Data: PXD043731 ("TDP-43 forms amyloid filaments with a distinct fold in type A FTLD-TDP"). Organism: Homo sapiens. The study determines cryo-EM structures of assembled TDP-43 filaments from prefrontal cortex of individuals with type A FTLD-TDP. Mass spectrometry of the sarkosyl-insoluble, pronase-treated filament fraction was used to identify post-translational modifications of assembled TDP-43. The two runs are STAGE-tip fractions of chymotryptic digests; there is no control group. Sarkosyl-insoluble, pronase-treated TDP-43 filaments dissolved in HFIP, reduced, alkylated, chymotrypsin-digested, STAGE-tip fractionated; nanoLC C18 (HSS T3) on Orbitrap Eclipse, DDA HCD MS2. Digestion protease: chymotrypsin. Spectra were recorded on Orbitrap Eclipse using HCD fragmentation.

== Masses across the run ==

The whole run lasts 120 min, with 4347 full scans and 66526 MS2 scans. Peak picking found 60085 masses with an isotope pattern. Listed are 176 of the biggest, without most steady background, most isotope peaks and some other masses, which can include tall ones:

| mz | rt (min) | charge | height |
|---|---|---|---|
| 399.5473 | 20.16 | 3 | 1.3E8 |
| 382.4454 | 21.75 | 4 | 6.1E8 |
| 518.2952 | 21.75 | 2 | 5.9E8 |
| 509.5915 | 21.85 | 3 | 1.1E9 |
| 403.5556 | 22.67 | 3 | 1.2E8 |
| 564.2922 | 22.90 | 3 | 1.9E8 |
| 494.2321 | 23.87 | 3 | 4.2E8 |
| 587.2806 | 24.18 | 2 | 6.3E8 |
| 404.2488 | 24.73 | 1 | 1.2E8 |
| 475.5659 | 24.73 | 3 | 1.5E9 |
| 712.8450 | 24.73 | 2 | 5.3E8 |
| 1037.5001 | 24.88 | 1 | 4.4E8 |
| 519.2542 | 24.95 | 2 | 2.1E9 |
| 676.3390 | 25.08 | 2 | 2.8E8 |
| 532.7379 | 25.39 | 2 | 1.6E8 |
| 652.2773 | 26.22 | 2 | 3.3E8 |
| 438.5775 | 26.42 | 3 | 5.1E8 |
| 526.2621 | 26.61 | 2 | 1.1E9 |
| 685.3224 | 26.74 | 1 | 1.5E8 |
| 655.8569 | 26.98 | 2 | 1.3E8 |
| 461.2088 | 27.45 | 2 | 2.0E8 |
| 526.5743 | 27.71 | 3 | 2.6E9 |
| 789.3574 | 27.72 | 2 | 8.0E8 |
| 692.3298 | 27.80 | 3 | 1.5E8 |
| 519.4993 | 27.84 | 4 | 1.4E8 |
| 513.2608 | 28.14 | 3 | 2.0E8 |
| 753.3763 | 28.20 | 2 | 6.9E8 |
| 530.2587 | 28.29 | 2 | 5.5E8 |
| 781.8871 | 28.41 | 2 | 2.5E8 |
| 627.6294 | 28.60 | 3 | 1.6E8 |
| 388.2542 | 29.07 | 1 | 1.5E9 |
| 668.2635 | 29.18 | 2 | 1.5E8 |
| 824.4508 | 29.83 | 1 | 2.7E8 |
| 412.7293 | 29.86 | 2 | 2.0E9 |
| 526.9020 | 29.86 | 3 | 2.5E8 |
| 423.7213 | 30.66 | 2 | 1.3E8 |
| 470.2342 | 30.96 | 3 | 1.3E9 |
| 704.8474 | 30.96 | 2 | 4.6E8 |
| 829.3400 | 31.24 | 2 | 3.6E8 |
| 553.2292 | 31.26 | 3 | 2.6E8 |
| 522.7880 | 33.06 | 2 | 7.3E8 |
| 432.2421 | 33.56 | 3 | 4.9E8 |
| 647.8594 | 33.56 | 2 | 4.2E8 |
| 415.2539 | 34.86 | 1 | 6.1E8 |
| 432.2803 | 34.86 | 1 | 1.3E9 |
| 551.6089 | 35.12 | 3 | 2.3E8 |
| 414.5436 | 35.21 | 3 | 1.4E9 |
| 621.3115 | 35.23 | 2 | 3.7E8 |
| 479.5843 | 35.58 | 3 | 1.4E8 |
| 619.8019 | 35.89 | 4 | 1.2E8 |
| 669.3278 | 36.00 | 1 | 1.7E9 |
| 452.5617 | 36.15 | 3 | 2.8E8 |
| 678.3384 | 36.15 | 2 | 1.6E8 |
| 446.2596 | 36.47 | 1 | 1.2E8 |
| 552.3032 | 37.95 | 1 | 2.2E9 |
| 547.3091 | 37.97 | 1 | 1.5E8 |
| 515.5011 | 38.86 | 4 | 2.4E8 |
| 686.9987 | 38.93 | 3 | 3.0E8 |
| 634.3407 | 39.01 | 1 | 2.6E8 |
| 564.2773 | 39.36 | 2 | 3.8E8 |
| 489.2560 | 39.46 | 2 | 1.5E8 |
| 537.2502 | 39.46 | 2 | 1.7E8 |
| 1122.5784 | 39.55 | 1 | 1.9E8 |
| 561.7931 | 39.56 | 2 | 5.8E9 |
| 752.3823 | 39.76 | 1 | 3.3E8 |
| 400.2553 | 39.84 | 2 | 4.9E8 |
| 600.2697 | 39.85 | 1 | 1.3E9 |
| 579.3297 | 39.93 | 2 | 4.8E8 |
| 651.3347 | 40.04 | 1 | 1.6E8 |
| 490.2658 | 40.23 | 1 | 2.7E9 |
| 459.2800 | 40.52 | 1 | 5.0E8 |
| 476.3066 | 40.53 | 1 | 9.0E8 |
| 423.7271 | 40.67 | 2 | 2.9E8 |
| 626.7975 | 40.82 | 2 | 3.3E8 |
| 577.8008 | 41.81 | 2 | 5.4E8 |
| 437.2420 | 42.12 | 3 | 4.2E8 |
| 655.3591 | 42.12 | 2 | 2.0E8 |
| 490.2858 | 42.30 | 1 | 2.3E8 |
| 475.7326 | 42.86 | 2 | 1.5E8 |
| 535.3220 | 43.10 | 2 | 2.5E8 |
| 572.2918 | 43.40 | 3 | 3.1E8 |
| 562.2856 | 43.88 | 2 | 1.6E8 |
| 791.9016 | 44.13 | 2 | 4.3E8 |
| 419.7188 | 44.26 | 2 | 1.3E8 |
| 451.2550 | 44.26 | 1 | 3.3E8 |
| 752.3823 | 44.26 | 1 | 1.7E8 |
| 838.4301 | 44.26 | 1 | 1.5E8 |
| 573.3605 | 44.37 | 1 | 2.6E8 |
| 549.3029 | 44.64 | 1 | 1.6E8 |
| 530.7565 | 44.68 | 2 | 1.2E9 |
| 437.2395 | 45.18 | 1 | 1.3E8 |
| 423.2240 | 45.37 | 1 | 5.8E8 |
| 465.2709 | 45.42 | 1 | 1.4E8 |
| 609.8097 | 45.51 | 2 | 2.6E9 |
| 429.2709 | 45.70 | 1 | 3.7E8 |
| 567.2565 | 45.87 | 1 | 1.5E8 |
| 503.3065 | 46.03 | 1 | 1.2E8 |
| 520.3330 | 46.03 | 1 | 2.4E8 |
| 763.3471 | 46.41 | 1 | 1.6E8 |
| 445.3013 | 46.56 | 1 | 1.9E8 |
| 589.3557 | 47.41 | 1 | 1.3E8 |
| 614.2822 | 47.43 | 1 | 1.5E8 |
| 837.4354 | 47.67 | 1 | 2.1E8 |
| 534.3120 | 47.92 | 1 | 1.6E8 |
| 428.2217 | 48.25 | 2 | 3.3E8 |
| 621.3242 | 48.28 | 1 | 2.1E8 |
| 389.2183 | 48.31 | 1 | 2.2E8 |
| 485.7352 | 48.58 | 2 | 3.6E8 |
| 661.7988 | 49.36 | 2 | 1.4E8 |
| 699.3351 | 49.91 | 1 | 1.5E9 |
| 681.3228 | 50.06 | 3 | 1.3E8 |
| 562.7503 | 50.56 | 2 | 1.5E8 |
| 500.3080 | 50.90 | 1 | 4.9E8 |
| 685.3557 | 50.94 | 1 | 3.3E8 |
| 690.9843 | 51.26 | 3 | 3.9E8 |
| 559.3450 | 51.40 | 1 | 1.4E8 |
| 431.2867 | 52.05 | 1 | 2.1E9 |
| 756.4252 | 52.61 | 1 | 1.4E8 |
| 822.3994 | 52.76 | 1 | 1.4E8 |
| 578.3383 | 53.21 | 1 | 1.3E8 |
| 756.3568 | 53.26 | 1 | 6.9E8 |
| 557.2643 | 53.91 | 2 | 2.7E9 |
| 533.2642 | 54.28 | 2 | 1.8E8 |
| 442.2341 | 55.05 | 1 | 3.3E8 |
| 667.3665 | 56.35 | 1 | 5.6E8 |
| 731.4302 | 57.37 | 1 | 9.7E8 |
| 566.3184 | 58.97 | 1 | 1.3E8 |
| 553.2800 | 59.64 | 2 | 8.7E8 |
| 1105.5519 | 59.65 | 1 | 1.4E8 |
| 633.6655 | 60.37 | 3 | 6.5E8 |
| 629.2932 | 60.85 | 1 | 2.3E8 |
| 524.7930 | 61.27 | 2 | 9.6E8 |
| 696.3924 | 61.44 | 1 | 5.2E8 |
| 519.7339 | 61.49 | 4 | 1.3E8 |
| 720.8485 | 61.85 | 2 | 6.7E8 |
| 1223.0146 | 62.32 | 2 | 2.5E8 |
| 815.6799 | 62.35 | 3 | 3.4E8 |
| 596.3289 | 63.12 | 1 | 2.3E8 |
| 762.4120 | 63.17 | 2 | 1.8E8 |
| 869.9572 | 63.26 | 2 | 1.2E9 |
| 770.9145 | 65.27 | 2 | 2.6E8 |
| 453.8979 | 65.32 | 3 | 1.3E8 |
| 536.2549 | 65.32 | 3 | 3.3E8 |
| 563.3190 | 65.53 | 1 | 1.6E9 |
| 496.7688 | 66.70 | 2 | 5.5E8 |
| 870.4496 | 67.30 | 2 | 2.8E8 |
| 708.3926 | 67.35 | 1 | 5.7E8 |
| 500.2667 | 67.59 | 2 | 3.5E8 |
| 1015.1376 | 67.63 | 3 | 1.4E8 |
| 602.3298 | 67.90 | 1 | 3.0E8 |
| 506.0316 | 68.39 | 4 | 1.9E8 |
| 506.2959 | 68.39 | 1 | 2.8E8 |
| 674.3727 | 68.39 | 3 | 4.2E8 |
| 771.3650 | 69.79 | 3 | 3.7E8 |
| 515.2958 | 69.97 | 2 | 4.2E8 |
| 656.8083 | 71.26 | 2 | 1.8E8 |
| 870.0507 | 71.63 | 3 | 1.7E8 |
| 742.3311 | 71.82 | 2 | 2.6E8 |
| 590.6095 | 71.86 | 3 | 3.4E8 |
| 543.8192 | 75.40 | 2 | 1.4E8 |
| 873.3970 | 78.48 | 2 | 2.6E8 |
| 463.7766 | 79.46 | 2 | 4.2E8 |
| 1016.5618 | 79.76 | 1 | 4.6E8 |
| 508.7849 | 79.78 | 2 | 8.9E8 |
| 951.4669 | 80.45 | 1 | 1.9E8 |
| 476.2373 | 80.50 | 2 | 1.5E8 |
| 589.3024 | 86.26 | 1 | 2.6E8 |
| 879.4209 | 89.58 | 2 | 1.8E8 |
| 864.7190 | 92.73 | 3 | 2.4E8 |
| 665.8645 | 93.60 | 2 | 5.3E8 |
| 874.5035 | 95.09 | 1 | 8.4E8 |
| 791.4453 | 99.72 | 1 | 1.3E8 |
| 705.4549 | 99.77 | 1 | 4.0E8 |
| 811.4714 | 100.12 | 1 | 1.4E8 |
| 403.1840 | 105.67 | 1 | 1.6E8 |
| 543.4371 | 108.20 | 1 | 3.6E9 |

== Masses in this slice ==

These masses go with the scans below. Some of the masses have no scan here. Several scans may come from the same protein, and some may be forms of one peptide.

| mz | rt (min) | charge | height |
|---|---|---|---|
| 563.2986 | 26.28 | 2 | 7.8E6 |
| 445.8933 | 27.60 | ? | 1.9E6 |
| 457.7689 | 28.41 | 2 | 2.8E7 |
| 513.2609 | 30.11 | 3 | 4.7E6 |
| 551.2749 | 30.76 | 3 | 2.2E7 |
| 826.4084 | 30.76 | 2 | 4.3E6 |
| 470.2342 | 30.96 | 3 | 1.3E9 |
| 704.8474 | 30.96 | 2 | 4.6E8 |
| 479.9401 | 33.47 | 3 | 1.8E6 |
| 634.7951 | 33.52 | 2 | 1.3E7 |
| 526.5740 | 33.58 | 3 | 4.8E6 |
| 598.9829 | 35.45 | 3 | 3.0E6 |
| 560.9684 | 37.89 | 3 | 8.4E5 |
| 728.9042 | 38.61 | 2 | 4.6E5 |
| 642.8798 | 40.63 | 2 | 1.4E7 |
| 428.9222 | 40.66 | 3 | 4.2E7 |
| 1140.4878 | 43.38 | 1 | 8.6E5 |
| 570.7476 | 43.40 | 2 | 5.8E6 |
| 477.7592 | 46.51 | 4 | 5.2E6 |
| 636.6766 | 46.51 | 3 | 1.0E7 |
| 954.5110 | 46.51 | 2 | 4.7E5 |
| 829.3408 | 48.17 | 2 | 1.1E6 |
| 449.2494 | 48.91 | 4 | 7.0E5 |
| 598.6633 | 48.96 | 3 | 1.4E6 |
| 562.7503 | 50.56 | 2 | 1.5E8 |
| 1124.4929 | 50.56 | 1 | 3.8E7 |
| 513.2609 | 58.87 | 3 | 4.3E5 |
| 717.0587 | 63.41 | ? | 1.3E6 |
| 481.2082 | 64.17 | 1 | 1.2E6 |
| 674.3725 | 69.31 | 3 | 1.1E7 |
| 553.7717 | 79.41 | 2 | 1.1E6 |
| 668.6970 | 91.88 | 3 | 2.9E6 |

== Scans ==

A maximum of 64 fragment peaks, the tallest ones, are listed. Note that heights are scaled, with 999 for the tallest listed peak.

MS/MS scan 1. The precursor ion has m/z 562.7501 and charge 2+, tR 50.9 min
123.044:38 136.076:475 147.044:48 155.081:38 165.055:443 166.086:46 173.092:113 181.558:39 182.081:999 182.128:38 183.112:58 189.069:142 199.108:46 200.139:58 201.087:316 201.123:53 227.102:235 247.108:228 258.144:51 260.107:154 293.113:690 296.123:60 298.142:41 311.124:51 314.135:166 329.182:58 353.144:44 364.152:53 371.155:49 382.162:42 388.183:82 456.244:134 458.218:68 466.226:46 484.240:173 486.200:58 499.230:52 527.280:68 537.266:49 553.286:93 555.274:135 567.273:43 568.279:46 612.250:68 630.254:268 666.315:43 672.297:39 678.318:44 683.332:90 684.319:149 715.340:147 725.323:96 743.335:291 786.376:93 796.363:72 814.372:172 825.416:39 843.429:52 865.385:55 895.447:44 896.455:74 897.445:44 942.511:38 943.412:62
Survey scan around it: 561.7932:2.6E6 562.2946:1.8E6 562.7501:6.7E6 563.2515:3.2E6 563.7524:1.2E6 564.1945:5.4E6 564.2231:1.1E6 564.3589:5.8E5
Best match: MGAPESGLAEY (near certain)
Annotation: 136.076: immonium Y; 173.092: int. AE-CO; 182.081: y_1; 189.069: b_2; 199.108: int. PE-CO; 201.087: int. AE; 227.102: int. PE; 258.144: int. SGL; 260.107: b_3; 293.113: y_2-H2O; 296.123: int. PES-H2O; 298.142: int. APE; 311.124: y_2; 314.135: int. PES; 329.182: int. SGLA; 364.152: y_3-H2O; 371.155: int. PESG; 382.162: y_3; 484.240: int. PESGL; 486.200: b_5; 555.274: int. PESGLA; 612.250: b_7-H2O; 630.254: b_7; 715.340: a_8; 725.323: b_8-H2O; 743.335: b_8; 786.376: a_9; 796.363: b_9-H2O; 814.372: b_9; 865.385: y_8; 943.412: b_10

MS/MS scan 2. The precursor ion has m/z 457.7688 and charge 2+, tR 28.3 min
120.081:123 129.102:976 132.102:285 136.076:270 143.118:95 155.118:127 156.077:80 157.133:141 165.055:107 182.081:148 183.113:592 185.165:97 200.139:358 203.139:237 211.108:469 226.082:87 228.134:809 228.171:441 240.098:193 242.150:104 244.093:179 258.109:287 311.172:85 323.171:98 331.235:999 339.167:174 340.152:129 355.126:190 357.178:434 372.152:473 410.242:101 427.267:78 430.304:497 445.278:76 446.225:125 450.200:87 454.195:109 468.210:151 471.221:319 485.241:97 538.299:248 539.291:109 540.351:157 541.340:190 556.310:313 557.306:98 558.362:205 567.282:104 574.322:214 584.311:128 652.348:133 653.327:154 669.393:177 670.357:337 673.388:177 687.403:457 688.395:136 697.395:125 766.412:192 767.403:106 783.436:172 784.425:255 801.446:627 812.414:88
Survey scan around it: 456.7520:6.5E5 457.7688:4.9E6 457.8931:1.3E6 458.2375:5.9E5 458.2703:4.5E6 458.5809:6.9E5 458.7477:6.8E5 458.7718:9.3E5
Best match: LNEQVKAI (near certain)
Annotation: 132.102: y_1; 200.139: a_2; 203.139: y_2; 211.108: b_2-NH3; 226.082: int. NE-H2O; 228.134: b_2; 228.171: int. VK; 240.098: int. EQ-H2O; 244.093: int. NE; 258.109: int. EQ; 331.235: y_3; 339.167: b_3-H2O; 340.152: b_3-NH3; 357.178: b_3; 372.152: int. NEQ; 427.267: int. QVKA; 430.304: y_4; 468.210: b_4-NH3; 471.221: int. NEQV; 485.241: b_4; 541.340: y_5-NH3; 558.362: y_5; 567.282: b_5-NH3; 669.393: y_6-H2O; 687.403: y_6; 766.412: b_7-NH3; 783.436: b_7; 784.425: y_7-NH3; 801.446: y_7

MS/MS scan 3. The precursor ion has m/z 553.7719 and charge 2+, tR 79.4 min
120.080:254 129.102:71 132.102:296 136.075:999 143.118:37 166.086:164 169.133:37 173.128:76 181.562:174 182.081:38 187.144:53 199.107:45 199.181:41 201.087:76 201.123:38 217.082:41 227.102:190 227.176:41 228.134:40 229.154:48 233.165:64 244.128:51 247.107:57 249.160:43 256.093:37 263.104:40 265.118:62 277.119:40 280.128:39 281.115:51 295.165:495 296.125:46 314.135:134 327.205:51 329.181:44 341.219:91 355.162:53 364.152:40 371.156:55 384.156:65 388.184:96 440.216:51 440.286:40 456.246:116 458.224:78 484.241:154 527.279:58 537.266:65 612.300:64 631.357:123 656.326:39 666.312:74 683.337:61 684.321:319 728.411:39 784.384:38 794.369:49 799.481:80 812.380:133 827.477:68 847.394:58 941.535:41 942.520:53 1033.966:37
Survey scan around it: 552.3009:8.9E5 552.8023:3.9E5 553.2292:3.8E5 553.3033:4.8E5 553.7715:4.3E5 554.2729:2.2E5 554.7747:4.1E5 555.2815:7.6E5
Best match: GAPESGLAEYL (near certain)
Annotation: 132.102: y_1; 136.075: immonium Y; 295.165: y_2; 296.125: int. PES-H2O; 314.135: int. PES; 329.181: int. SGLA; 355.162: b_4; 364.152: int. AEY; 371.156: int. PESG; 484.241: int. PESGL; 612.300: b_7; 683.337: b_8; 784.384: a_9; 794.369: b_9-H2O; 812.380: b_9

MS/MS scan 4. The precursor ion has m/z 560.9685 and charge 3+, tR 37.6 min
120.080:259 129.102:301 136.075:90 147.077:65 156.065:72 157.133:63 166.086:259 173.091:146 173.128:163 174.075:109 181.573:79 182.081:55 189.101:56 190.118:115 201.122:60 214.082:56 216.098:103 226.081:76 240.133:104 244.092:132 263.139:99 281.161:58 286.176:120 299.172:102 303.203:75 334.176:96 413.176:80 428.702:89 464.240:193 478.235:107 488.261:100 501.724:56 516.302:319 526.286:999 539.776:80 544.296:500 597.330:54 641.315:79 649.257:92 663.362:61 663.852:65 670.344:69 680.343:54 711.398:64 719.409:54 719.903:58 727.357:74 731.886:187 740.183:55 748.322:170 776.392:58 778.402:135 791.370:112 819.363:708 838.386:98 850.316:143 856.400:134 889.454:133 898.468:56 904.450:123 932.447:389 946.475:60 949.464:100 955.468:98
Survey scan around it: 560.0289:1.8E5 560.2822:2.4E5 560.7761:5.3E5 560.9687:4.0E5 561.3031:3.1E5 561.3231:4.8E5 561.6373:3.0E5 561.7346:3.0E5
Best match: NEQVKAIKELGDHVT (likely)
Annotation: 201.122: y_2-H2O; 216.098: a_2; 226.081: b_2-H2O; 244.092: b_2; 597.330: b_11-NH3^2; 641.315: y_6; 663.362: b_12^2; 670.344: b_6; 719.409: y_13^2; 731.886: b_13^2; 898.468: y_8

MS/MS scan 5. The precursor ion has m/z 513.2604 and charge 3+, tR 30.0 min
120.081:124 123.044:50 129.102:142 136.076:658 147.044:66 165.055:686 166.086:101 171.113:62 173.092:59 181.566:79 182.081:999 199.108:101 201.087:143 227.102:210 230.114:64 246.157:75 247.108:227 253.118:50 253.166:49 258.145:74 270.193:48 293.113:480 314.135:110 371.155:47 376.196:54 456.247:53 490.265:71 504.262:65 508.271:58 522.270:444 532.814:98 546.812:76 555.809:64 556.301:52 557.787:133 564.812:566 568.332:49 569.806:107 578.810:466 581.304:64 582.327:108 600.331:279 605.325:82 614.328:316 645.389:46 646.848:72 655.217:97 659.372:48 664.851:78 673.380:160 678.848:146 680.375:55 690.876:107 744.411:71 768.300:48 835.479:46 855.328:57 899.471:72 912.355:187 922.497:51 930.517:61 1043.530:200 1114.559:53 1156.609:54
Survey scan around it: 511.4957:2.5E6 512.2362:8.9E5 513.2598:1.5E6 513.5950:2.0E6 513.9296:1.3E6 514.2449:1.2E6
Compared with scan 1, this peptide measures about 413.27 Da heavier. Shared peaks include scan 1's y_1. Moved by the same mass: that scan's b_3 to 673.380 (b_6 here), b_5 to 899.471 (b_8 here), b_7 to 1043.530 (b_10 here), b_8 to 1156.609 (b_11 here).
Best match: LRKM[+15.9949]GAPESGLAEY (near certain)
Annotation: 136.076: immonium Y; 171.113: int. GL; 173.092: int. AE-CO; 182.081: y_1; 199.108: int. PE-CO; 201.087: int. AE; 227.102: int. PE; 253.166: b_2-NH3; 258.145: int. SGL; 270.193: b_2; 293.113: y_2-H2O; 314.135: int. PES; 371.155: int. PESG; 522.270: b_10^2; 569.806: b_11-H2O^2; 578.810: b_11^2; 605.325: b_12-H2O^2; 614.328: b_12^2; 645.389: a_6; 673.380: b_6; 678.848: b_13^2; 835.479: b_8-CH4SO; 899.471: b_8; 1043.530: b_10; 1156.609: b_11

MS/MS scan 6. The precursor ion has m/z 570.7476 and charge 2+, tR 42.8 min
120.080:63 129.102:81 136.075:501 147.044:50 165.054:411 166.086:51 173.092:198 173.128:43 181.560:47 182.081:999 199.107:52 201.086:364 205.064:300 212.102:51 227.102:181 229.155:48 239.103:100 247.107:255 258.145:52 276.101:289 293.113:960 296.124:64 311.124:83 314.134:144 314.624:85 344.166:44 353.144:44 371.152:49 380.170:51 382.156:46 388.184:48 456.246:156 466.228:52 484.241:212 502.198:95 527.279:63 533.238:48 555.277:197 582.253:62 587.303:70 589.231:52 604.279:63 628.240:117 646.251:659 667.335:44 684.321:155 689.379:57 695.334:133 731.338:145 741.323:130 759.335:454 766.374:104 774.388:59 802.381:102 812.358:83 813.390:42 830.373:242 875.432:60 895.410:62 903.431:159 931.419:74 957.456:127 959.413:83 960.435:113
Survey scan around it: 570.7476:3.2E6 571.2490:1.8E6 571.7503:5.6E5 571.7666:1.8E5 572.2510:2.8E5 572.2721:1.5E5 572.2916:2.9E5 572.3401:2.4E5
Relative to scan 1, the neutral mass is about 16.00 Da heavier. Shared peaks include scan 1's y_1, y_2 and y_3. Moved by the same mass: that scan's b_2 to 205.064, b_3 to 276.101, b_5 to 502.198, b_7 to 646.251, b_8 to 759.335.
Best match: M[+15.9949]GAPESGLAEY (near certain)
Annotation: 136.075: immonium Y; 173.092: int. AE-CO; 182.081: y_1; 199.107: int. PE-CO; 201.086: int. AE; 205.064: b_2; 212.102: b_3-CH4SO; 227.102: int. PE; 258.145: int. SGL; 276.101: b_3; 293.113: y_2-H2O; 296.124: int. PES-H2O; 311.124: y_2; 314.134: int. PES; 382.156: y_3; 484.241: int. PESGL; 502.198: b_5; 555.277: int. PESGLA; 582.253: b_7-CH4SO; 589.231: b_6; 628.240: b_7-H2O; 646.251: b_7; 695.334: b_8-CH4SO; 731.338: a_8; 741.323: b_8-H2O; 759.335: b_8; 766.374: b_9-CH4SO; 802.381: a_9; 812.358: b_9-H2O; 830.373: b_9; 895.410: b_10-CH4SO; 931.419: a_10; 959.413: b_10

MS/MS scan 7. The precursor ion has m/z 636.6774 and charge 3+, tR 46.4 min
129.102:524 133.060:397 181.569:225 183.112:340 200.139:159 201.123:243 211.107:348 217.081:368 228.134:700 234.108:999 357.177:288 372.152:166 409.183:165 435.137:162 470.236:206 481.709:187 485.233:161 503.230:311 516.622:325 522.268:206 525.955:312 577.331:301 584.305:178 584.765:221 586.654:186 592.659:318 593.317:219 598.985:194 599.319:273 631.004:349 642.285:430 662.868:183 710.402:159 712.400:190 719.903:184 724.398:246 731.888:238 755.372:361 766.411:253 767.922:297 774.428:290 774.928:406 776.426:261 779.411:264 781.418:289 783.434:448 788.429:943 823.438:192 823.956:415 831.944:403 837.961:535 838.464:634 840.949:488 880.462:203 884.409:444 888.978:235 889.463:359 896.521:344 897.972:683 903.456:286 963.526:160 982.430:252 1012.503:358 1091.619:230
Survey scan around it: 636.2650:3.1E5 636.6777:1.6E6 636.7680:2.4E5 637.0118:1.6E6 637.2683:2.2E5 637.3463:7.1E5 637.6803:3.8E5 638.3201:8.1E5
Compared with scan 2, this peptide measures about 993.49 Da heavier. Recurring here: that scan's b_2, b_3, b_4 and b_7.
Best match: LNEQVKAIKELGDHVTN (very likely)
Annotation: 133.060: y_1; 183.112: int. VT-H2O; 200.139: a_2; 201.123: int. VT; 211.107: b_2-NH3; 217.081: y_2-NH3; 228.134: b_2; 234.108: y_2; 357.177: b_3; 372.152: int. NEQ; 409.183: int. GDHV; 470.236: y_4; 485.233: b_4; 577.331: b_10^2; 584.305: b_5; 598.985: y_16^3; 599.319: y_16^3 M+1; 631.004: p-NH3^3; 642.285: y_6; 662.868: y_12^2; 712.400: b_6; 719.903: b_13^2; 755.372: y_7; 766.411: b_7-NH3; 767.922: y_14-NH3^2; 776.426: y_14^2; 783.434: b_7; 788.429: b_14^2; 831.944: y_15-H2O^2; 837.961: b_15^2; 838.464: b_15^2 M+1; 840.949: y_15^2; 884.409: y_8; 889.463: y_16-NH3^2; 896.521: b_8; 897.972: y_16^2; 1012.503: y_9

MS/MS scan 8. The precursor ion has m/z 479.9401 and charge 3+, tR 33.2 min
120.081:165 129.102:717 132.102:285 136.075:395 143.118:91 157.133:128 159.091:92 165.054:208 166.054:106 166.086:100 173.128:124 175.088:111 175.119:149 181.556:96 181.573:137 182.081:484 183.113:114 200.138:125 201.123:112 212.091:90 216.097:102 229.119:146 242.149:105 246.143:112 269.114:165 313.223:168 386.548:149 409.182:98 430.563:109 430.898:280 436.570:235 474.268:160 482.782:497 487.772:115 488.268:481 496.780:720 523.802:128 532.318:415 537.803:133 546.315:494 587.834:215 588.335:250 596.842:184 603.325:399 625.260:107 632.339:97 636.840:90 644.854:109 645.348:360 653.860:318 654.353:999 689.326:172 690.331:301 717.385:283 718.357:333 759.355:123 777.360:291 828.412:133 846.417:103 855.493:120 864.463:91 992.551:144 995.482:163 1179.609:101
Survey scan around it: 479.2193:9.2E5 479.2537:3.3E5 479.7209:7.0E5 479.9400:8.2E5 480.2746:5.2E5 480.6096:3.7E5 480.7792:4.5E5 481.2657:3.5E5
Best match: KAIKELGDHVTNL (near certain)
Annotation: 132.102: y_1; 183.113: b_2-NH3; 200.138: b_2; 229.119: y_2-NH3; 246.143: y_2; 313.223: b_3; 409.182: int. GDHV; 474.268: p-NH3^3; 487.772: b_9-H2O^2; 488.268: b_9-NH3^2; 496.780: b_9^2; 537.803: b_10-NH3^2; 546.315: b_10^2; 587.834: b_11-H2O^2; 588.335: b_11-H2O^2 M+1; 596.842: b_11^2; 644.854: b_12-H2O^2; 645.348: b_12-NH3^2; 653.860: b_12^2; 855.493: b_8; 992.551: b_9

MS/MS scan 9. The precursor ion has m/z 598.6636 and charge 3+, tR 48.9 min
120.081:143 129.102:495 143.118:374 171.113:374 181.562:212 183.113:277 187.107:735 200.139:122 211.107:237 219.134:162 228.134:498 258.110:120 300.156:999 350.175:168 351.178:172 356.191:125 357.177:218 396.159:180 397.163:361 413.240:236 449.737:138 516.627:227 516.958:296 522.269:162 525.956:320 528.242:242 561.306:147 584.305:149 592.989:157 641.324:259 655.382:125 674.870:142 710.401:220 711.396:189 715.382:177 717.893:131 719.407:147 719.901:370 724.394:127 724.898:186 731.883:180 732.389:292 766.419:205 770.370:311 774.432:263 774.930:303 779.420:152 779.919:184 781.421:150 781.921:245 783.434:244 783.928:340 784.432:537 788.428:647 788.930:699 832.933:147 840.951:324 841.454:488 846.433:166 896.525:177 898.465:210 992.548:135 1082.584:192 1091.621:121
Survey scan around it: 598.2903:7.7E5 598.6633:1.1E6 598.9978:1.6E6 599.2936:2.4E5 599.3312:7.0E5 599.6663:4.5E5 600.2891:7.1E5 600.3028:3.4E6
Relative to scan 7, this peptide measures about 114.04 Da lighter. Recurring here: that scan's b_2, b_3, b_5, b_7, b_8, b_13^2 and b_14^2. Moved by the same mass: that scan's y_4 to 356.191 (y_3 here), y_6 to 528.242 (y_5 here), y_7 to 641.324 (y_6 here), y_8 to 770.370 (y_7 here), y_9 to 898.465 (y_8 here).
Best match: LNEQVKAIKELGDHVT (near certain)
Annotation: 200.139: a_2; 211.107: b_2-NH3; 219.134: y_2; 228.134: b_2; 300.156: int. ELG; 356.191: y_3; 357.177: b_3; 449.737: y_8^2; 528.242: y_5; 584.305: b_5; 592.989: p-NH3^3; 641.324: y_6; 655.382: y_12^2; 710.401: y_13-H2O^2; 719.407: y_13^2; 719.901: b_13^2; 770.370: y_7; 774.930: y_14-H2O^2; 779.420: b_14-H2O^2; 779.919: b_14-NH3^2; 783.434: b_7; 783.928: y_14^2; 784.432: y_14^2 M+1; 788.428: b_14^2; 788.930: b_14^2 M+1; 840.951: y_15^2; 841.454: y_15^2 M+1; 896.525: b_8; 898.465: y_8; 1082.584: y_10

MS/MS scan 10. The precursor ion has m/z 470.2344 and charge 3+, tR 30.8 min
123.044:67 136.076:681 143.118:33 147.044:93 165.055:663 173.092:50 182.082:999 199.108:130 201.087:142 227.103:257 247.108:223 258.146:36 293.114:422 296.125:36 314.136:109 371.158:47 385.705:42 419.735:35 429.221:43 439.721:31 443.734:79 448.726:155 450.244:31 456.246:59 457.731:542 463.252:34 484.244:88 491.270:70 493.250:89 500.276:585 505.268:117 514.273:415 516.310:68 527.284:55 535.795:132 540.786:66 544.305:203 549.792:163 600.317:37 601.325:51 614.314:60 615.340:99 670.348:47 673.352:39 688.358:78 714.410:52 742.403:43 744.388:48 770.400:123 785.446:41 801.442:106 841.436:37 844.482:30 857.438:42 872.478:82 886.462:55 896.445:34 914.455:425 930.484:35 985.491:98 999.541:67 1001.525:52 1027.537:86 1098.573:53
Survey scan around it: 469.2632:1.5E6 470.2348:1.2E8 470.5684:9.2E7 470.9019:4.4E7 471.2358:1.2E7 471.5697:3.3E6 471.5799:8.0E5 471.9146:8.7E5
Relative to scan 1, this peptide measures about 284.20 Da heavier. Shared peaks include scan 1's y_1. Moved by the same mass: scan 1's b_3 to 544.305 (b_5 here), b_5 to 770.400 (b_7 here), b_7 to 914.455 (b_9 here), b_8 to 1027.537 (b_10 here), b_9 to 1098.573 (b_11 here).
Best match: RKMGAPESGLAEY (near certain)
Annotation: 136.076: immonium Y; 173.092: int. AE-CO; 182.082: y_1; 199.108: int. PE-CO; 201.087: int. AE; 227.103: int. PE; 258.146: int. SGL; 293.114: y_2-H2O; 296.125: int. PES-H2O; 314.136: int. PES; 371.158: int. PESG; 385.705: b_7^2; 429.221: b_8^2; 448.726: b_9-H2O^2; 457.731: b_9^2; 484.244: int. PESGL; 505.268: b_10-H2O^2; 514.273: b_10^2; 516.310: a_5; 540.786: b_11-H2O^2; 544.305: b_5; 549.792: b_11^2; 614.314: b_12^2; 742.403: a_7; 770.400: b_7; 857.438: b_8; 886.462: a_9; 896.445: b_9-H2O; 914.455: b_9; 999.541: a_10; 1027.537: b_10; 1098.573: b_11

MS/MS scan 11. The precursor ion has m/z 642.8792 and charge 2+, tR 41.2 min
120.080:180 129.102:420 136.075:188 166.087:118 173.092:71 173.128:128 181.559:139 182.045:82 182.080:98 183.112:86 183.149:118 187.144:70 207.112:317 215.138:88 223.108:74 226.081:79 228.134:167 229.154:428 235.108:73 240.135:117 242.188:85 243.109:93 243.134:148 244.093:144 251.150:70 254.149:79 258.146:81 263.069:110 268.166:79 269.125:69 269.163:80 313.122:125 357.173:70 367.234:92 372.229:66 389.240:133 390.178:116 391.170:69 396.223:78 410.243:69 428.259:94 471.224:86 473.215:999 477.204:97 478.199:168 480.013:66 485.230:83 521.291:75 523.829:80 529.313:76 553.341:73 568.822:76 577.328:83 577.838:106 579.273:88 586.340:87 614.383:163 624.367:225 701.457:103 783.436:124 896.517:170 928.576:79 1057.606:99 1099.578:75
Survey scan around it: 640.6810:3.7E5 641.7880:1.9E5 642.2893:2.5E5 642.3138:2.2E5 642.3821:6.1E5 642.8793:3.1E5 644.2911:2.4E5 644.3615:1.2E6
Relative to scan 2, the neutral mass is about 370.22 Da heavier. The peaks in common include scan 2's b_2, b_3, b_4 and b_7. Moved by the same mass: scan 2's y_3 to 701.457 (y_6 here), y_5 to 928.576 (y_8 here), y_6 to 1057.606 (y_9 here).
Best match: LNEQVKAIKEL (near certain)
Annotation: 228.134: b_2; 243.134: y_2-H2O; 357.173: b_3; 389.240: y_3; 485.230: b_4; 529.313: y_9^2; 568.822: b_10-NH3^2; 577.328: b_10^2; 586.340: y_10^2; 701.457: y_6; 783.436: b_7; 896.517: b_8; 928.576: y_8; 1057.606: y_9

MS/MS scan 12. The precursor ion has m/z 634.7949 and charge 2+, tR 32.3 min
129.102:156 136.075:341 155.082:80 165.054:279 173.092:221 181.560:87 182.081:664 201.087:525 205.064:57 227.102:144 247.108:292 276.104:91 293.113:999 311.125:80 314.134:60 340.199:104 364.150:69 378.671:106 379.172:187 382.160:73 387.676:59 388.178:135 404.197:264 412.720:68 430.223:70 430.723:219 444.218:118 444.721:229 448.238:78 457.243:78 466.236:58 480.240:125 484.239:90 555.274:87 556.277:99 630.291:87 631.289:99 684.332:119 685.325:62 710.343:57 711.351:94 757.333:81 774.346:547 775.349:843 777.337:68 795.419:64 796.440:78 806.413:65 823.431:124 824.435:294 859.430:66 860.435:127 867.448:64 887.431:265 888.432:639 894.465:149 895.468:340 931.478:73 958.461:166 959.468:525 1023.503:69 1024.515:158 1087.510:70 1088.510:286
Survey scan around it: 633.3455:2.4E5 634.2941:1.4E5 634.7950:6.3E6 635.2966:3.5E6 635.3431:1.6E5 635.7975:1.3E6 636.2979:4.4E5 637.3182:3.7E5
Compared with scan 6, the neutral mass is about 128.09 Da heavier. Recurring here: scan 6's y_1, y_2 and y_3. Moved by the same mass: scan 6's b_3 to 404.197 (b_4 here), b_5 to 630.291 (b_6 here), b_7 to 774.346 (b_8 here), b_8 to 887.431 (b_9 here), b_9 to 958.461 (b_10 here).
Best match: KM[+15.9949]GAPESGLAEY (near certain)
Annotation: 136.075: immonium Y; 182.081: y_1; 276.104: int. M[+15.9949]GA; 293.113: y_2-H2O; 311.125: y_2; 314.134: int. PES; 340.199: b_4-CH4SO; 364.150: y_3-H2O; 378.671: b_8-H2O^2; 382.160: y_3; 387.676: b_8^2; 404.197: b_4; 444.218: b_9^2; 484.239: int. PESGL; 555.274: int. PESGLA; 630.291: b_6; 710.343: b_8-CH4SO; 774.346: b_8; 823.431: b_9-CH4SO; 859.430: a_9; 887.431: b_9; 894.465: b_10-CH4SO; 958.461: b_10; 1087.510: b_11

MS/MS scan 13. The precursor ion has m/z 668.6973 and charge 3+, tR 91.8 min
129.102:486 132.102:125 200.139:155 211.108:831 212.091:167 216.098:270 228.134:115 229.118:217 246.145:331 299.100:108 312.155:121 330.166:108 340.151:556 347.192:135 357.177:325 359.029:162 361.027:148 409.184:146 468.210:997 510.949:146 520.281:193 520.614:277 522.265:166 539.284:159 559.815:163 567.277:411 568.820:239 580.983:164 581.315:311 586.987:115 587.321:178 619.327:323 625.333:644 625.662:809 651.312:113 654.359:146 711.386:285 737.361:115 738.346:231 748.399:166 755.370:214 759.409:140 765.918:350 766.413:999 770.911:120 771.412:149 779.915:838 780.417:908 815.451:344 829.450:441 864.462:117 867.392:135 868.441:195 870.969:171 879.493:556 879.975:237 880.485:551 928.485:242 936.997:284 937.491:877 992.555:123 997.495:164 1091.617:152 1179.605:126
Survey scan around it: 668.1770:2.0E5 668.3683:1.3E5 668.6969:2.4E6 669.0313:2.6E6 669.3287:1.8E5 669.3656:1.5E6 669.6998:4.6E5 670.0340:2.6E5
Best match: unassigned

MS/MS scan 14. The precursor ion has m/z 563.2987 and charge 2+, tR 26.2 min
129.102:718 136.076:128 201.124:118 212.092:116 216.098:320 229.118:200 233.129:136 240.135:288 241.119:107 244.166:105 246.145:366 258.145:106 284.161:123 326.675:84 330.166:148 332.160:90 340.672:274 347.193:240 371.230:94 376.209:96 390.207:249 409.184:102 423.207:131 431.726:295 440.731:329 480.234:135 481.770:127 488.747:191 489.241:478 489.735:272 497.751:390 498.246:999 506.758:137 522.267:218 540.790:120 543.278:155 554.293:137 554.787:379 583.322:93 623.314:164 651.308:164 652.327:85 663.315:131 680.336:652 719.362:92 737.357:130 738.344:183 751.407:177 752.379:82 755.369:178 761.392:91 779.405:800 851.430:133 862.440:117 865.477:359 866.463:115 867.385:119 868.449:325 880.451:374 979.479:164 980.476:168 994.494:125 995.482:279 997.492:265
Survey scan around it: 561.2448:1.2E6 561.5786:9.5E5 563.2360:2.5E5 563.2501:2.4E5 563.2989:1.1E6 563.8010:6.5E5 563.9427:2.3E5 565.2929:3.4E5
Relative to scan 8, this peptide measures about 312.22 Da lighter. Recurring here: that scan's y_2. Shifted by that mass, divided by the ion's charge: scan 8's b_8 to 543.278 (b_5 here), b_9 to 680.336 (b_6 here), b_9^2 to 340.672 (b_6^2 here), b_10^2 to 390.207 (b_7^2 here), b_11^2 to 440.731 (b_8^2 here).
Best match: KELGDHVTNL (near certain)
Annotation: 201.124: int. VT; 216.098: int. TN; 229.118: y_2-NH3; 240.135: b_2-H2O; 241.119: b_2-NH3; 246.145: y_2; 258.145: b_2; 330.166: y_3-NH3; 332.160: b_6-NH3^2; 340.672: b_6^2; 347.193: y_3; 371.230: b_3; 390.207: b_7^2; 409.184: int. GDHV; 431.726: b_8-H2O^2; 440.731: b_8^2; 488.747: b_9-H2O^2; 489.241: b_9-NH3^2; 497.751: b_9^2; 543.278: b_5; 554.293: p-H2O^2; 554.787: p-NH3^2; 583.322: y_5; 663.315: b_6-NH3; 680.336: b_6; 737.357: y_7-H2O; 738.344: y_7-NH3; 751.407: a_7; 755.369: y_7; 761.392: b_7-H2O; 779.405: b_7; 851.430: y_8-NH3; 862.440: b_8-H2O; 868.449: y_8; 880.451: b_8; 979.479: y_9-H2O; 980.476: y_9-NH3; 994.494: b_9; 997.492: y_9

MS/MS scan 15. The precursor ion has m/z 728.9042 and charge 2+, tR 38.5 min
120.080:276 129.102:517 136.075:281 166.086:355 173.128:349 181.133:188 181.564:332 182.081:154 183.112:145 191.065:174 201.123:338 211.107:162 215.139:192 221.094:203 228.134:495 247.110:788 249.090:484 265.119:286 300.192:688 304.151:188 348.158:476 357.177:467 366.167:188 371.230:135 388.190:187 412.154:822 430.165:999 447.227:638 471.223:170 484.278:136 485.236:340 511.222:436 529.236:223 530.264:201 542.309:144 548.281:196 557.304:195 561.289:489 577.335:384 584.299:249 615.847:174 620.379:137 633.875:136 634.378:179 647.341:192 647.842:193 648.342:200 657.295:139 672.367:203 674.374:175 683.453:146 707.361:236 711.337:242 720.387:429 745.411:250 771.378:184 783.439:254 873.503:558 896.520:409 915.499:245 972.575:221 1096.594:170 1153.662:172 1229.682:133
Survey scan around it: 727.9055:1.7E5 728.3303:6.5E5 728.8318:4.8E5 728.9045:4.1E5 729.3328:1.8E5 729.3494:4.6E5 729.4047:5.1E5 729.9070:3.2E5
Compared with scan 11, this peptide measures about 172.05 Da heavier. Recurring here: that scan's b_2, b_3, b_4, b_7, b_8 and b_10^2. Shifted by that mass, divided by the ion's charge: scan 11's y_3 to 561.289 (y_5 here), y_6 to 873.503 (y_8 here), y_9 to 1229.682 (y_11 here), y_10^2 to 672.367 (y_12^2 here).
Best match: LNEQVKAIKELGD (near certain)
Annotation: 191.065: y_2; 211.107: b_2-NH3; 228.134: b_2; 304.151: y_3; 357.177: b_3; 371.230: int. IKE; 471.223: int. NEQV; 485.236: b_4; 542.309: y_10-NH3^2; 561.289: y_5; 577.335: b_10^2; 584.299: b_5; 633.875: b_11^2; 634.378: b_11^2 M+1; 672.367: y_12^2; 674.374: y_6; 720.387: p-NH3^2; 745.411: y_7; 783.439: b_7; 873.503: y_8; 896.520: b_8; 972.575: y_9; 1153.662: b_10; 1229.682: y_11

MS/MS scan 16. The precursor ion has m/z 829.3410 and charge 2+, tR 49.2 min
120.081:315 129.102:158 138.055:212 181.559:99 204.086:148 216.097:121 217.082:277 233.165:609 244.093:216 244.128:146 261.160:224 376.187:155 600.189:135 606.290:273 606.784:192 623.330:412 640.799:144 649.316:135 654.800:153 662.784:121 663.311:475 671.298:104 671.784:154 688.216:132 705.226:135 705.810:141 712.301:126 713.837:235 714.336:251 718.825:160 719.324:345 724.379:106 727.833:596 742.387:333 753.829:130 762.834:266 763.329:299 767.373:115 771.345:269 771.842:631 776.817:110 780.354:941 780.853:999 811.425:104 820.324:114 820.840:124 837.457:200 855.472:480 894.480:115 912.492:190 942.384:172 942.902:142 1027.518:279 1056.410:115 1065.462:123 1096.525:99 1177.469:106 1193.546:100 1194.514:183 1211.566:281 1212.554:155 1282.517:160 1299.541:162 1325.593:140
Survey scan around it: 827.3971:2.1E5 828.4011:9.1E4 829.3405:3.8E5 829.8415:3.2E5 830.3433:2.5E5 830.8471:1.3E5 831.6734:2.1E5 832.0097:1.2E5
Best match: LFDKHTLGDS[+79.9663]DNES (near certain)
Annotation: 120.081: immonium F; 216.097: int. NE-CO; 217.082: y_2-H2O; 233.165: a_2; 244.093: int. NE; 244.128: int. DK; 261.160: b_2; 376.187: b_3; 606.290: b_11-H3PO4^2; 623.330: b_5-H2O; 663.311: b_12-H3PO4^2; 705.226: y_7-H3PO4; 712.301: b_12^2; 724.379: b_6-H2O; 727.833: b_13-H3PO4^2; 742.387: b_6; 776.817: b_13^2; 780.354: p-H3PO4^2; 780.853: p-H3PO4^2 M+1; 820.324: p-H2O^2; 837.457: b_7-H2O; 855.472: b_7; 894.480: b_8-H2O; 912.492: b_8; 1027.518: b_9; 1056.410: y_10-H3PO4; 1194.514: b_10; 1211.566: b_11-H3PO4; 1299.541: y_12-H3PO4

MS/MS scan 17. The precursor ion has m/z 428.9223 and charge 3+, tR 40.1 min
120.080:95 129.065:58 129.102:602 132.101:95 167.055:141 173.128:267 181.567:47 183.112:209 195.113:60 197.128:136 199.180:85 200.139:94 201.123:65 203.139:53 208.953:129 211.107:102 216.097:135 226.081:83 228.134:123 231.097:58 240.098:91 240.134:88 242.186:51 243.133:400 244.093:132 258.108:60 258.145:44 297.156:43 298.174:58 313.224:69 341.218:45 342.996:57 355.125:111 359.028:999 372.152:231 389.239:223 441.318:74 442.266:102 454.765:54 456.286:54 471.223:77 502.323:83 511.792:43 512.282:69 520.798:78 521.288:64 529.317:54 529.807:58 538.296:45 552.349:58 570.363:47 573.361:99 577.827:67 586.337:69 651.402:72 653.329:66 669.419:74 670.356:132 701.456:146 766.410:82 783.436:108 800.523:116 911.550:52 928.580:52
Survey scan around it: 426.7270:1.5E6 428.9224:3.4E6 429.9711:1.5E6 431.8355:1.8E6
The same neutral mass as scan 11, at another charge. Recurring here: that scan's b_2, b_7, y_3, y_6, y_8, y_9^2 and y_10^2.
Best match: LNEQVKAIKEL (near certain)
Annotation: 132.101: y_1; 200.139: a_2; 211.107: b_2-NH3; 228.134: b_2; 243.133: y_2-H2O; 313.224: int. KAI; 372.152: int. NEQ; 389.239: y_3; 441.318: int. KAIK; 442.266: int. AIKE; 456.286: y_8-NH3^2; 471.223: int. NEQV; 502.323: y_4; 520.798: y_9-NH3^2; 529.317: y_9^2; 573.361: y_5; 577.827: y_10-NH3^2; 586.337: y_10^2; 701.456: y_6; 766.410: b_7-NH3; 783.436: b_7; 800.523: y_7; 911.550: y_8-NH3; 928.580: y_8

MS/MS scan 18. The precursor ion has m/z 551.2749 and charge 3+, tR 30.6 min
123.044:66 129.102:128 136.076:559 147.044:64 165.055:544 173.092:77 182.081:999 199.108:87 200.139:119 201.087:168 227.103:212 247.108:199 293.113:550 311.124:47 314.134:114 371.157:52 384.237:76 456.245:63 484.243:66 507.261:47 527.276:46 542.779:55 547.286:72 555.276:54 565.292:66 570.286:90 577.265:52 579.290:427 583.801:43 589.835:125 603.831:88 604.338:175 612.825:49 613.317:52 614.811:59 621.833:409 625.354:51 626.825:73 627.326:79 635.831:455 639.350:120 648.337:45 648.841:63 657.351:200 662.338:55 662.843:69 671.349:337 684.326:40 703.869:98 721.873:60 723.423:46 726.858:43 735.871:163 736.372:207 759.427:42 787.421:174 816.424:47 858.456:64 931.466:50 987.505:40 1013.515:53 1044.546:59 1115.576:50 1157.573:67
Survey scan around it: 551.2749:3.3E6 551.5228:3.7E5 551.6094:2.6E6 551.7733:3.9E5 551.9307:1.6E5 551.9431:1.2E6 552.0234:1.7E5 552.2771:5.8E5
Compared with scan 5, the neutral mass is about 114.04 Da heavier. The peaks in common include that scan's y_1. Shifted by that mass, divided by the ion's charge: scan 5's b_2 to 384.237 (b_3 here), b_6 to 787.421 (b_7 here), b_8 to 1013.515 (b_9 here), b_10 to 1157.573 (b_11 here), b_10^2 to 579.290 (b_11^2 here).
Best match: NLRKM[+15.9949]GAPESGLAEY (near certain)
Annotation: 136.076: immonium Y; 173.092: int. AE-CO; 182.081: y_1; 199.108: int. PE-CO; 200.139: a_2; 201.087: int. AE; 227.103: int. PE; 293.113: y_2-H2O; 311.124: y_2; 314.134: int. PES; 371.157: int. PESG; 384.237: b_3; 484.243: int. PESGL; 507.261: b_9^2; 555.276: int. PESGLA; 570.286: b_11-H2O^2; 579.290: b_11^2; 626.825: b_12-H2O^2; 627.326: b_12-H2O^2 M+1; 635.831: b_12^2; 662.338: b_13-H2O^2; 662.843: b_13-NH3^2; 671.349: b_13^2; 723.423: b_7-CH4SO; 726.858: b_14-H2O^2; 735.871: b_14^2; 736.372: b_14^2 M+1; 759.427: a_7; 787.421: b_7; 1013.515: b_9; 1157.573: b_11

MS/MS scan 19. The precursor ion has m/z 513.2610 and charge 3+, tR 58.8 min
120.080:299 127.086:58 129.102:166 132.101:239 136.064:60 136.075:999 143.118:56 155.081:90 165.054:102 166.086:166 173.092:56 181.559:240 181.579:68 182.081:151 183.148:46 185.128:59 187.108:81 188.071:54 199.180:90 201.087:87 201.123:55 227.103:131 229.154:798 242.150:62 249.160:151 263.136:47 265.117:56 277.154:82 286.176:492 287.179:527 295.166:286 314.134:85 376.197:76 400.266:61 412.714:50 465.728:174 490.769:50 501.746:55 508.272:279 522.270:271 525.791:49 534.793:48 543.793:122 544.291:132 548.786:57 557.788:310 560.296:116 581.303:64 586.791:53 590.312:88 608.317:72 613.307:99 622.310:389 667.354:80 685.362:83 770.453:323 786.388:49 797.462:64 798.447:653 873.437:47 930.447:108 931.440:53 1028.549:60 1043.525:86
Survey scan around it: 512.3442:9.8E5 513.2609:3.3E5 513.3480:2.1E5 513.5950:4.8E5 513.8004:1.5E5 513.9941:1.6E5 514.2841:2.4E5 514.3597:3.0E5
Relative to scan 3, the neutral mass is about 431.23 Da heavier. Recurring here: scan 3's y_1 and y_2. Shifted by that mass: that scan's b_4 to 786.388 (b_7 here), b_7 to 1043.525 (b_10 here).
Best match: RKM[+15.9949]GAPESGLAEYL (near certain)
Annotation: 132.101: y_1; 136.075: immonium Y; 242.150: int. GLA; 277.154: y_2-H2O; 295.166: y_2; 314.134: int. PES; 465.728: b_9^2; 522.270: b_10^2; 548.786: b_11-H2O^2; 557.788: b_11^2; 560.296: b_5; 613.307: b_12-H2O^2; 622.310: b_12^2; 786.388: b_7; 930.447: b_9; 1043.525: b_10

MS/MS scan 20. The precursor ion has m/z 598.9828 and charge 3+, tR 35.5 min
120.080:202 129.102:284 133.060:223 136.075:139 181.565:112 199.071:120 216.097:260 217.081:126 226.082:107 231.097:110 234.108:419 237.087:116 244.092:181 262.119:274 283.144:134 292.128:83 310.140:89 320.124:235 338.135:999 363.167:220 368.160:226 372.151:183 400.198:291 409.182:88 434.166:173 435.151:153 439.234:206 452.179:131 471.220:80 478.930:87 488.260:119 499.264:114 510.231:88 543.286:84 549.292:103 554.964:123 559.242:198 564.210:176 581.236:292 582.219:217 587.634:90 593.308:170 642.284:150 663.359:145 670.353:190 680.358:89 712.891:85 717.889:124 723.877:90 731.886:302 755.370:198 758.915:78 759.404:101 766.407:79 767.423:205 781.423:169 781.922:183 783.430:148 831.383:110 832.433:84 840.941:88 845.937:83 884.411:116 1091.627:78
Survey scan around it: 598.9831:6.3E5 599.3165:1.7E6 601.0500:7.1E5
Against scan 7, the neutral mass is about 113.08 Da lighter. The peaks in common include that scan's y_1, y_2, y_6, y_7, y_8 and y_15^2. Shifted by that mass: scan 7's b_3 to 244.092 (b_2 here), b_4 to 372.151 (b_3 here), b_5 to 471.220 (b_4 here), b_7 to 670.353 (b_6 here), b_8 to 783.430 (b_7 here).
Best match: NEQVKAIKELGDHVTN (near certain)
Annotation: 133.060: y_1; 216.097: a_2; 217.081: y_2-NH3; 226.082: b_2-H2O; 234.108: y_2; 244.092: b_2; 372.151: b_3; 409.182: int. GDHV; 471.220: b_4; 593.308: p-NH3^3; 642.284: y_6; 663.359: b_12^2; 670.353: b_6; 731.886: b_13^2; 755.370: y_7; 766.407: b_7-NH3; 767.423: y_14-H2O^2; 781.423: b_14^2; 781.922: b_14^2 M+1; 783.430: b_7; 832.433: y_15-NH3^2; 840.941: y_15^2; 884.411: y_8

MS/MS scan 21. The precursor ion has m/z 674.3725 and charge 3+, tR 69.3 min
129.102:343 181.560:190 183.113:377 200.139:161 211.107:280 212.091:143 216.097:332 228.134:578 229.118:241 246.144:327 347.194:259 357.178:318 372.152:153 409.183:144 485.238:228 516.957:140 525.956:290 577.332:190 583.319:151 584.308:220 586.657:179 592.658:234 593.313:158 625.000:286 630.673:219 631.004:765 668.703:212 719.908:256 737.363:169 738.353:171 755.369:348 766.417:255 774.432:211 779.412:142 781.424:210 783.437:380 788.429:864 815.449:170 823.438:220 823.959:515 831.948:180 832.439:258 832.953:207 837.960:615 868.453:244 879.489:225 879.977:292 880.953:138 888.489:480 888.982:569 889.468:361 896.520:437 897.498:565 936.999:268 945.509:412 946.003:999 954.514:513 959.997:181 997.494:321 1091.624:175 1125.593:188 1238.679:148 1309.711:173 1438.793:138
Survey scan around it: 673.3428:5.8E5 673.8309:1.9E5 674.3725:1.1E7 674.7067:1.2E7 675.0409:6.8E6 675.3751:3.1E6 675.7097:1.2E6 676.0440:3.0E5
Against scan 7, this peptide measures about 113.09 Da heavier. Recurring here: scan 7's b_4, b_5, b_7, b_8, b_10^2, b_13^2, b_14^2 and b_15^2. Moved by the same mass: scan 7's y_1 to 246.144 (y_2 here), y_2 to 347.194 (y_3 here), y_4 to 583.319 (y_5 here), y_6 to 755.369 (y_7 here), y_7 to 868.453 (y_8 here).
Best match: LNEQVKAIKELGDHVTNL (near certain)
Annotation: 200.139: a_2; 211.107: b_2-NH3; 216.097: int. TN; 228.134: b_2; 229.118: y_2-NH3; 246.144: y_2; 347.194: y_3; 357.178: b_3; 372.152: int. NEQ; 409.183: int. GDHV; 485.238: b_4; 577.332: b_10^2; 583.319: y_5; 584.308: b_5; 668.703: p-NH3^3; 719.908: b_13^2; 737.363: y_7-H2O; 755.369: y_7; 766.417: b_7-NH3; 783.437: b_7; 788.429: b_14^2; 823.959: y_15-H2O^2; 837.960: b_15^2; 868.453: y_8; 879.489: b_8-NH3; 879.977: b_16-NH3^2; 888.489: b_16^2; 888.982: y_16-NH3^2; 896.520: b_8; 897.498: y_16^2; 936.999: b_17-NH3^2; 945.509: b_17^2; 946.003: y_17-NH3^2; 954.514: y_17^2; 997.494: y_9; 1125.593: y_10; 1238.679: y_11; 1309.711: y_12; 1438.793: b_13

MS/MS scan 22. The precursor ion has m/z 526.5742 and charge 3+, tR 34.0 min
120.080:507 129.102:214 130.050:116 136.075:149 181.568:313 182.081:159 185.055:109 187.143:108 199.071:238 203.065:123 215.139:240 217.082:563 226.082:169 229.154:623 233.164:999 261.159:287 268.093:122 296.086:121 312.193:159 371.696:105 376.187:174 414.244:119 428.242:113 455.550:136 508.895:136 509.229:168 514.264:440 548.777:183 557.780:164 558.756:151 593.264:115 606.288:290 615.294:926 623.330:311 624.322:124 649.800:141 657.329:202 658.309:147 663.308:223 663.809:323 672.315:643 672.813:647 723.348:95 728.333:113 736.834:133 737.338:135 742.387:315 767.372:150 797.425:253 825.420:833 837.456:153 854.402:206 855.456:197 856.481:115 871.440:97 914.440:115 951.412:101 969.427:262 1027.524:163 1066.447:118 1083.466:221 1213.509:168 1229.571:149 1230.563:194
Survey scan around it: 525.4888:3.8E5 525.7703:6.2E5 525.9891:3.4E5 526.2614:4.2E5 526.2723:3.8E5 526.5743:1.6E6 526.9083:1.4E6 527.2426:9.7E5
Against scan 16, the neutral mass is about 79.97 Da lighter. Recurring here: scan 16's b_2, b_3, b_6 and b_9. Moved by the same mass, divided by the ion's charge: that scan's b_12^2 to 672.315, b_13^2 to 736.834.
Best match: LFDKHTLGDSDNES (near certain)
Annotation: 120.080: immonium F; 185.055: int. DS-H2O; 187.143: int. TL-CO; 203.065: int. DS; 215.139: int. TL; 217.082: y_2-H2O; 233.164: a_2; 261.159: b_2; 371.696: b_6^2; 376.187: b_3; 428.242: b_7^2; 514.264: b_9^2; 548.777: b_10-H2O^2; 557.780: b_10^2; 593.264: y_11-NH3^2; 606.288: b_11-H2O^2; 615.294: b_11^2; 623.330: b_5-H2O; 624.322: b_5-NH3; 663.308: b_12-H2O^2; 663.809: b_12-NH3^2; 672.315: b_12^2; 672.813: b_12^2 M+1; 728.333: b_13-NH3^2; 736.834: b_13^2; 737.338: b_13^2 M+1; 742.387: b_6; 837.456: b_7-H2O; 1027.524: b_9; 1229.571: b_11

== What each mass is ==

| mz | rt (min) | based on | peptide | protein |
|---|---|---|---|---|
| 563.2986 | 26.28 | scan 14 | KELGDHVTNL | FTH1 |
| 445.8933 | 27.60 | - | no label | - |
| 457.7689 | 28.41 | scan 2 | LNEQVKAI | FTH1 |
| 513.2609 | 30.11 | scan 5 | LRKM[+15.9949]GAPESGLAEY | FTH1 |
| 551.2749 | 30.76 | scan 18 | NLRKM[+15.9949]GAPESGLAEY | FTH1 |
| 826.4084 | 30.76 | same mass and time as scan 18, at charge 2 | NLRKM[+15.9949]GAPESGLAEY | FTH1 |
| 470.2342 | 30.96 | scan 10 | RKMGAPESGLAEY | FTH1 |
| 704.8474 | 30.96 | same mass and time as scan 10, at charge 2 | RKMGAPESGLAEY | FTH1 |
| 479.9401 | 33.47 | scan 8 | KAIKELGDHVTNL | FTH1 |
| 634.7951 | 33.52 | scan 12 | KM[+15.9949]GAPESGLAEY | FTH1 |
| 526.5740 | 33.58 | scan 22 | LFDKHTLGDSDNES | FTH1 |
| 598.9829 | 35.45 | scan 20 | NEQVKAIKELGDHVTN | FTH1 |
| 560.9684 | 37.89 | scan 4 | NEQVKAIKELGDHVT (uncertain) | FTH1, if the peptide is right |
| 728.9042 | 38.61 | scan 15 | LNEQVKAIKELGD | FTH1 |
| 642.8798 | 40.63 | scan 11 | LNEQVKAIKEL | FTH1 |
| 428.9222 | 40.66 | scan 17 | LNEQVKAIKEL | FTH1 |
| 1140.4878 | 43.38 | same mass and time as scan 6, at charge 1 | M[+15.9949]GAPESGLAEY | FTH1 |
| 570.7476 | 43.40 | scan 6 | M[+15.9949]GAPESGLAEY | FTH1 |
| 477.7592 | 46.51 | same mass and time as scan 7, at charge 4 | LNEQVKAIKELGDHVTN | - |
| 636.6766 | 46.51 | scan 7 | LNEQVKAIKELGDHVTN | - |
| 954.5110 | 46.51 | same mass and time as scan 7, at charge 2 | LNEQVKAIKELGDHVTN | - |
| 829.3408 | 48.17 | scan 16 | LFDKHTLGDS[+79.9663]DNES | FTH1 |
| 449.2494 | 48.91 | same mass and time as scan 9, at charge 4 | LNEQVKAIKELGDHVT | FTH1 |
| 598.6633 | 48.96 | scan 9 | LNEQVKAIKELGDHVT | FTH1 |
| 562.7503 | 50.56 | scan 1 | MGAPESGLAEY | FTH1 |
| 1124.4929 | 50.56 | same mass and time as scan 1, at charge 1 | MGAPESGLAEY | FTH1 |
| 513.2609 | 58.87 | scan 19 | RKM[+15.9949]GAPESGLAEYL | FTH1 |
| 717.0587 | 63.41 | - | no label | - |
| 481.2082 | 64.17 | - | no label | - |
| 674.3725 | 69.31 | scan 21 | LNEQVKAIKELGDHVTNL | FTH1 |
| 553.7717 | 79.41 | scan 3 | GAPESGLAEYL | FTH1 |
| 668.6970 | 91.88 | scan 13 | no label | - |

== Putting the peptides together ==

- Scans 1, 2, 3, 5, 6, 8, 9, 10, 11, 12, 14, 15, 16, 17, 18, 19, 20, 21 and 22: 16 peptides of Ferritin heavy chain (FTH1, P02794). These scans cover residues 139-183 of its 183 residues. Scan 4 may belong here too.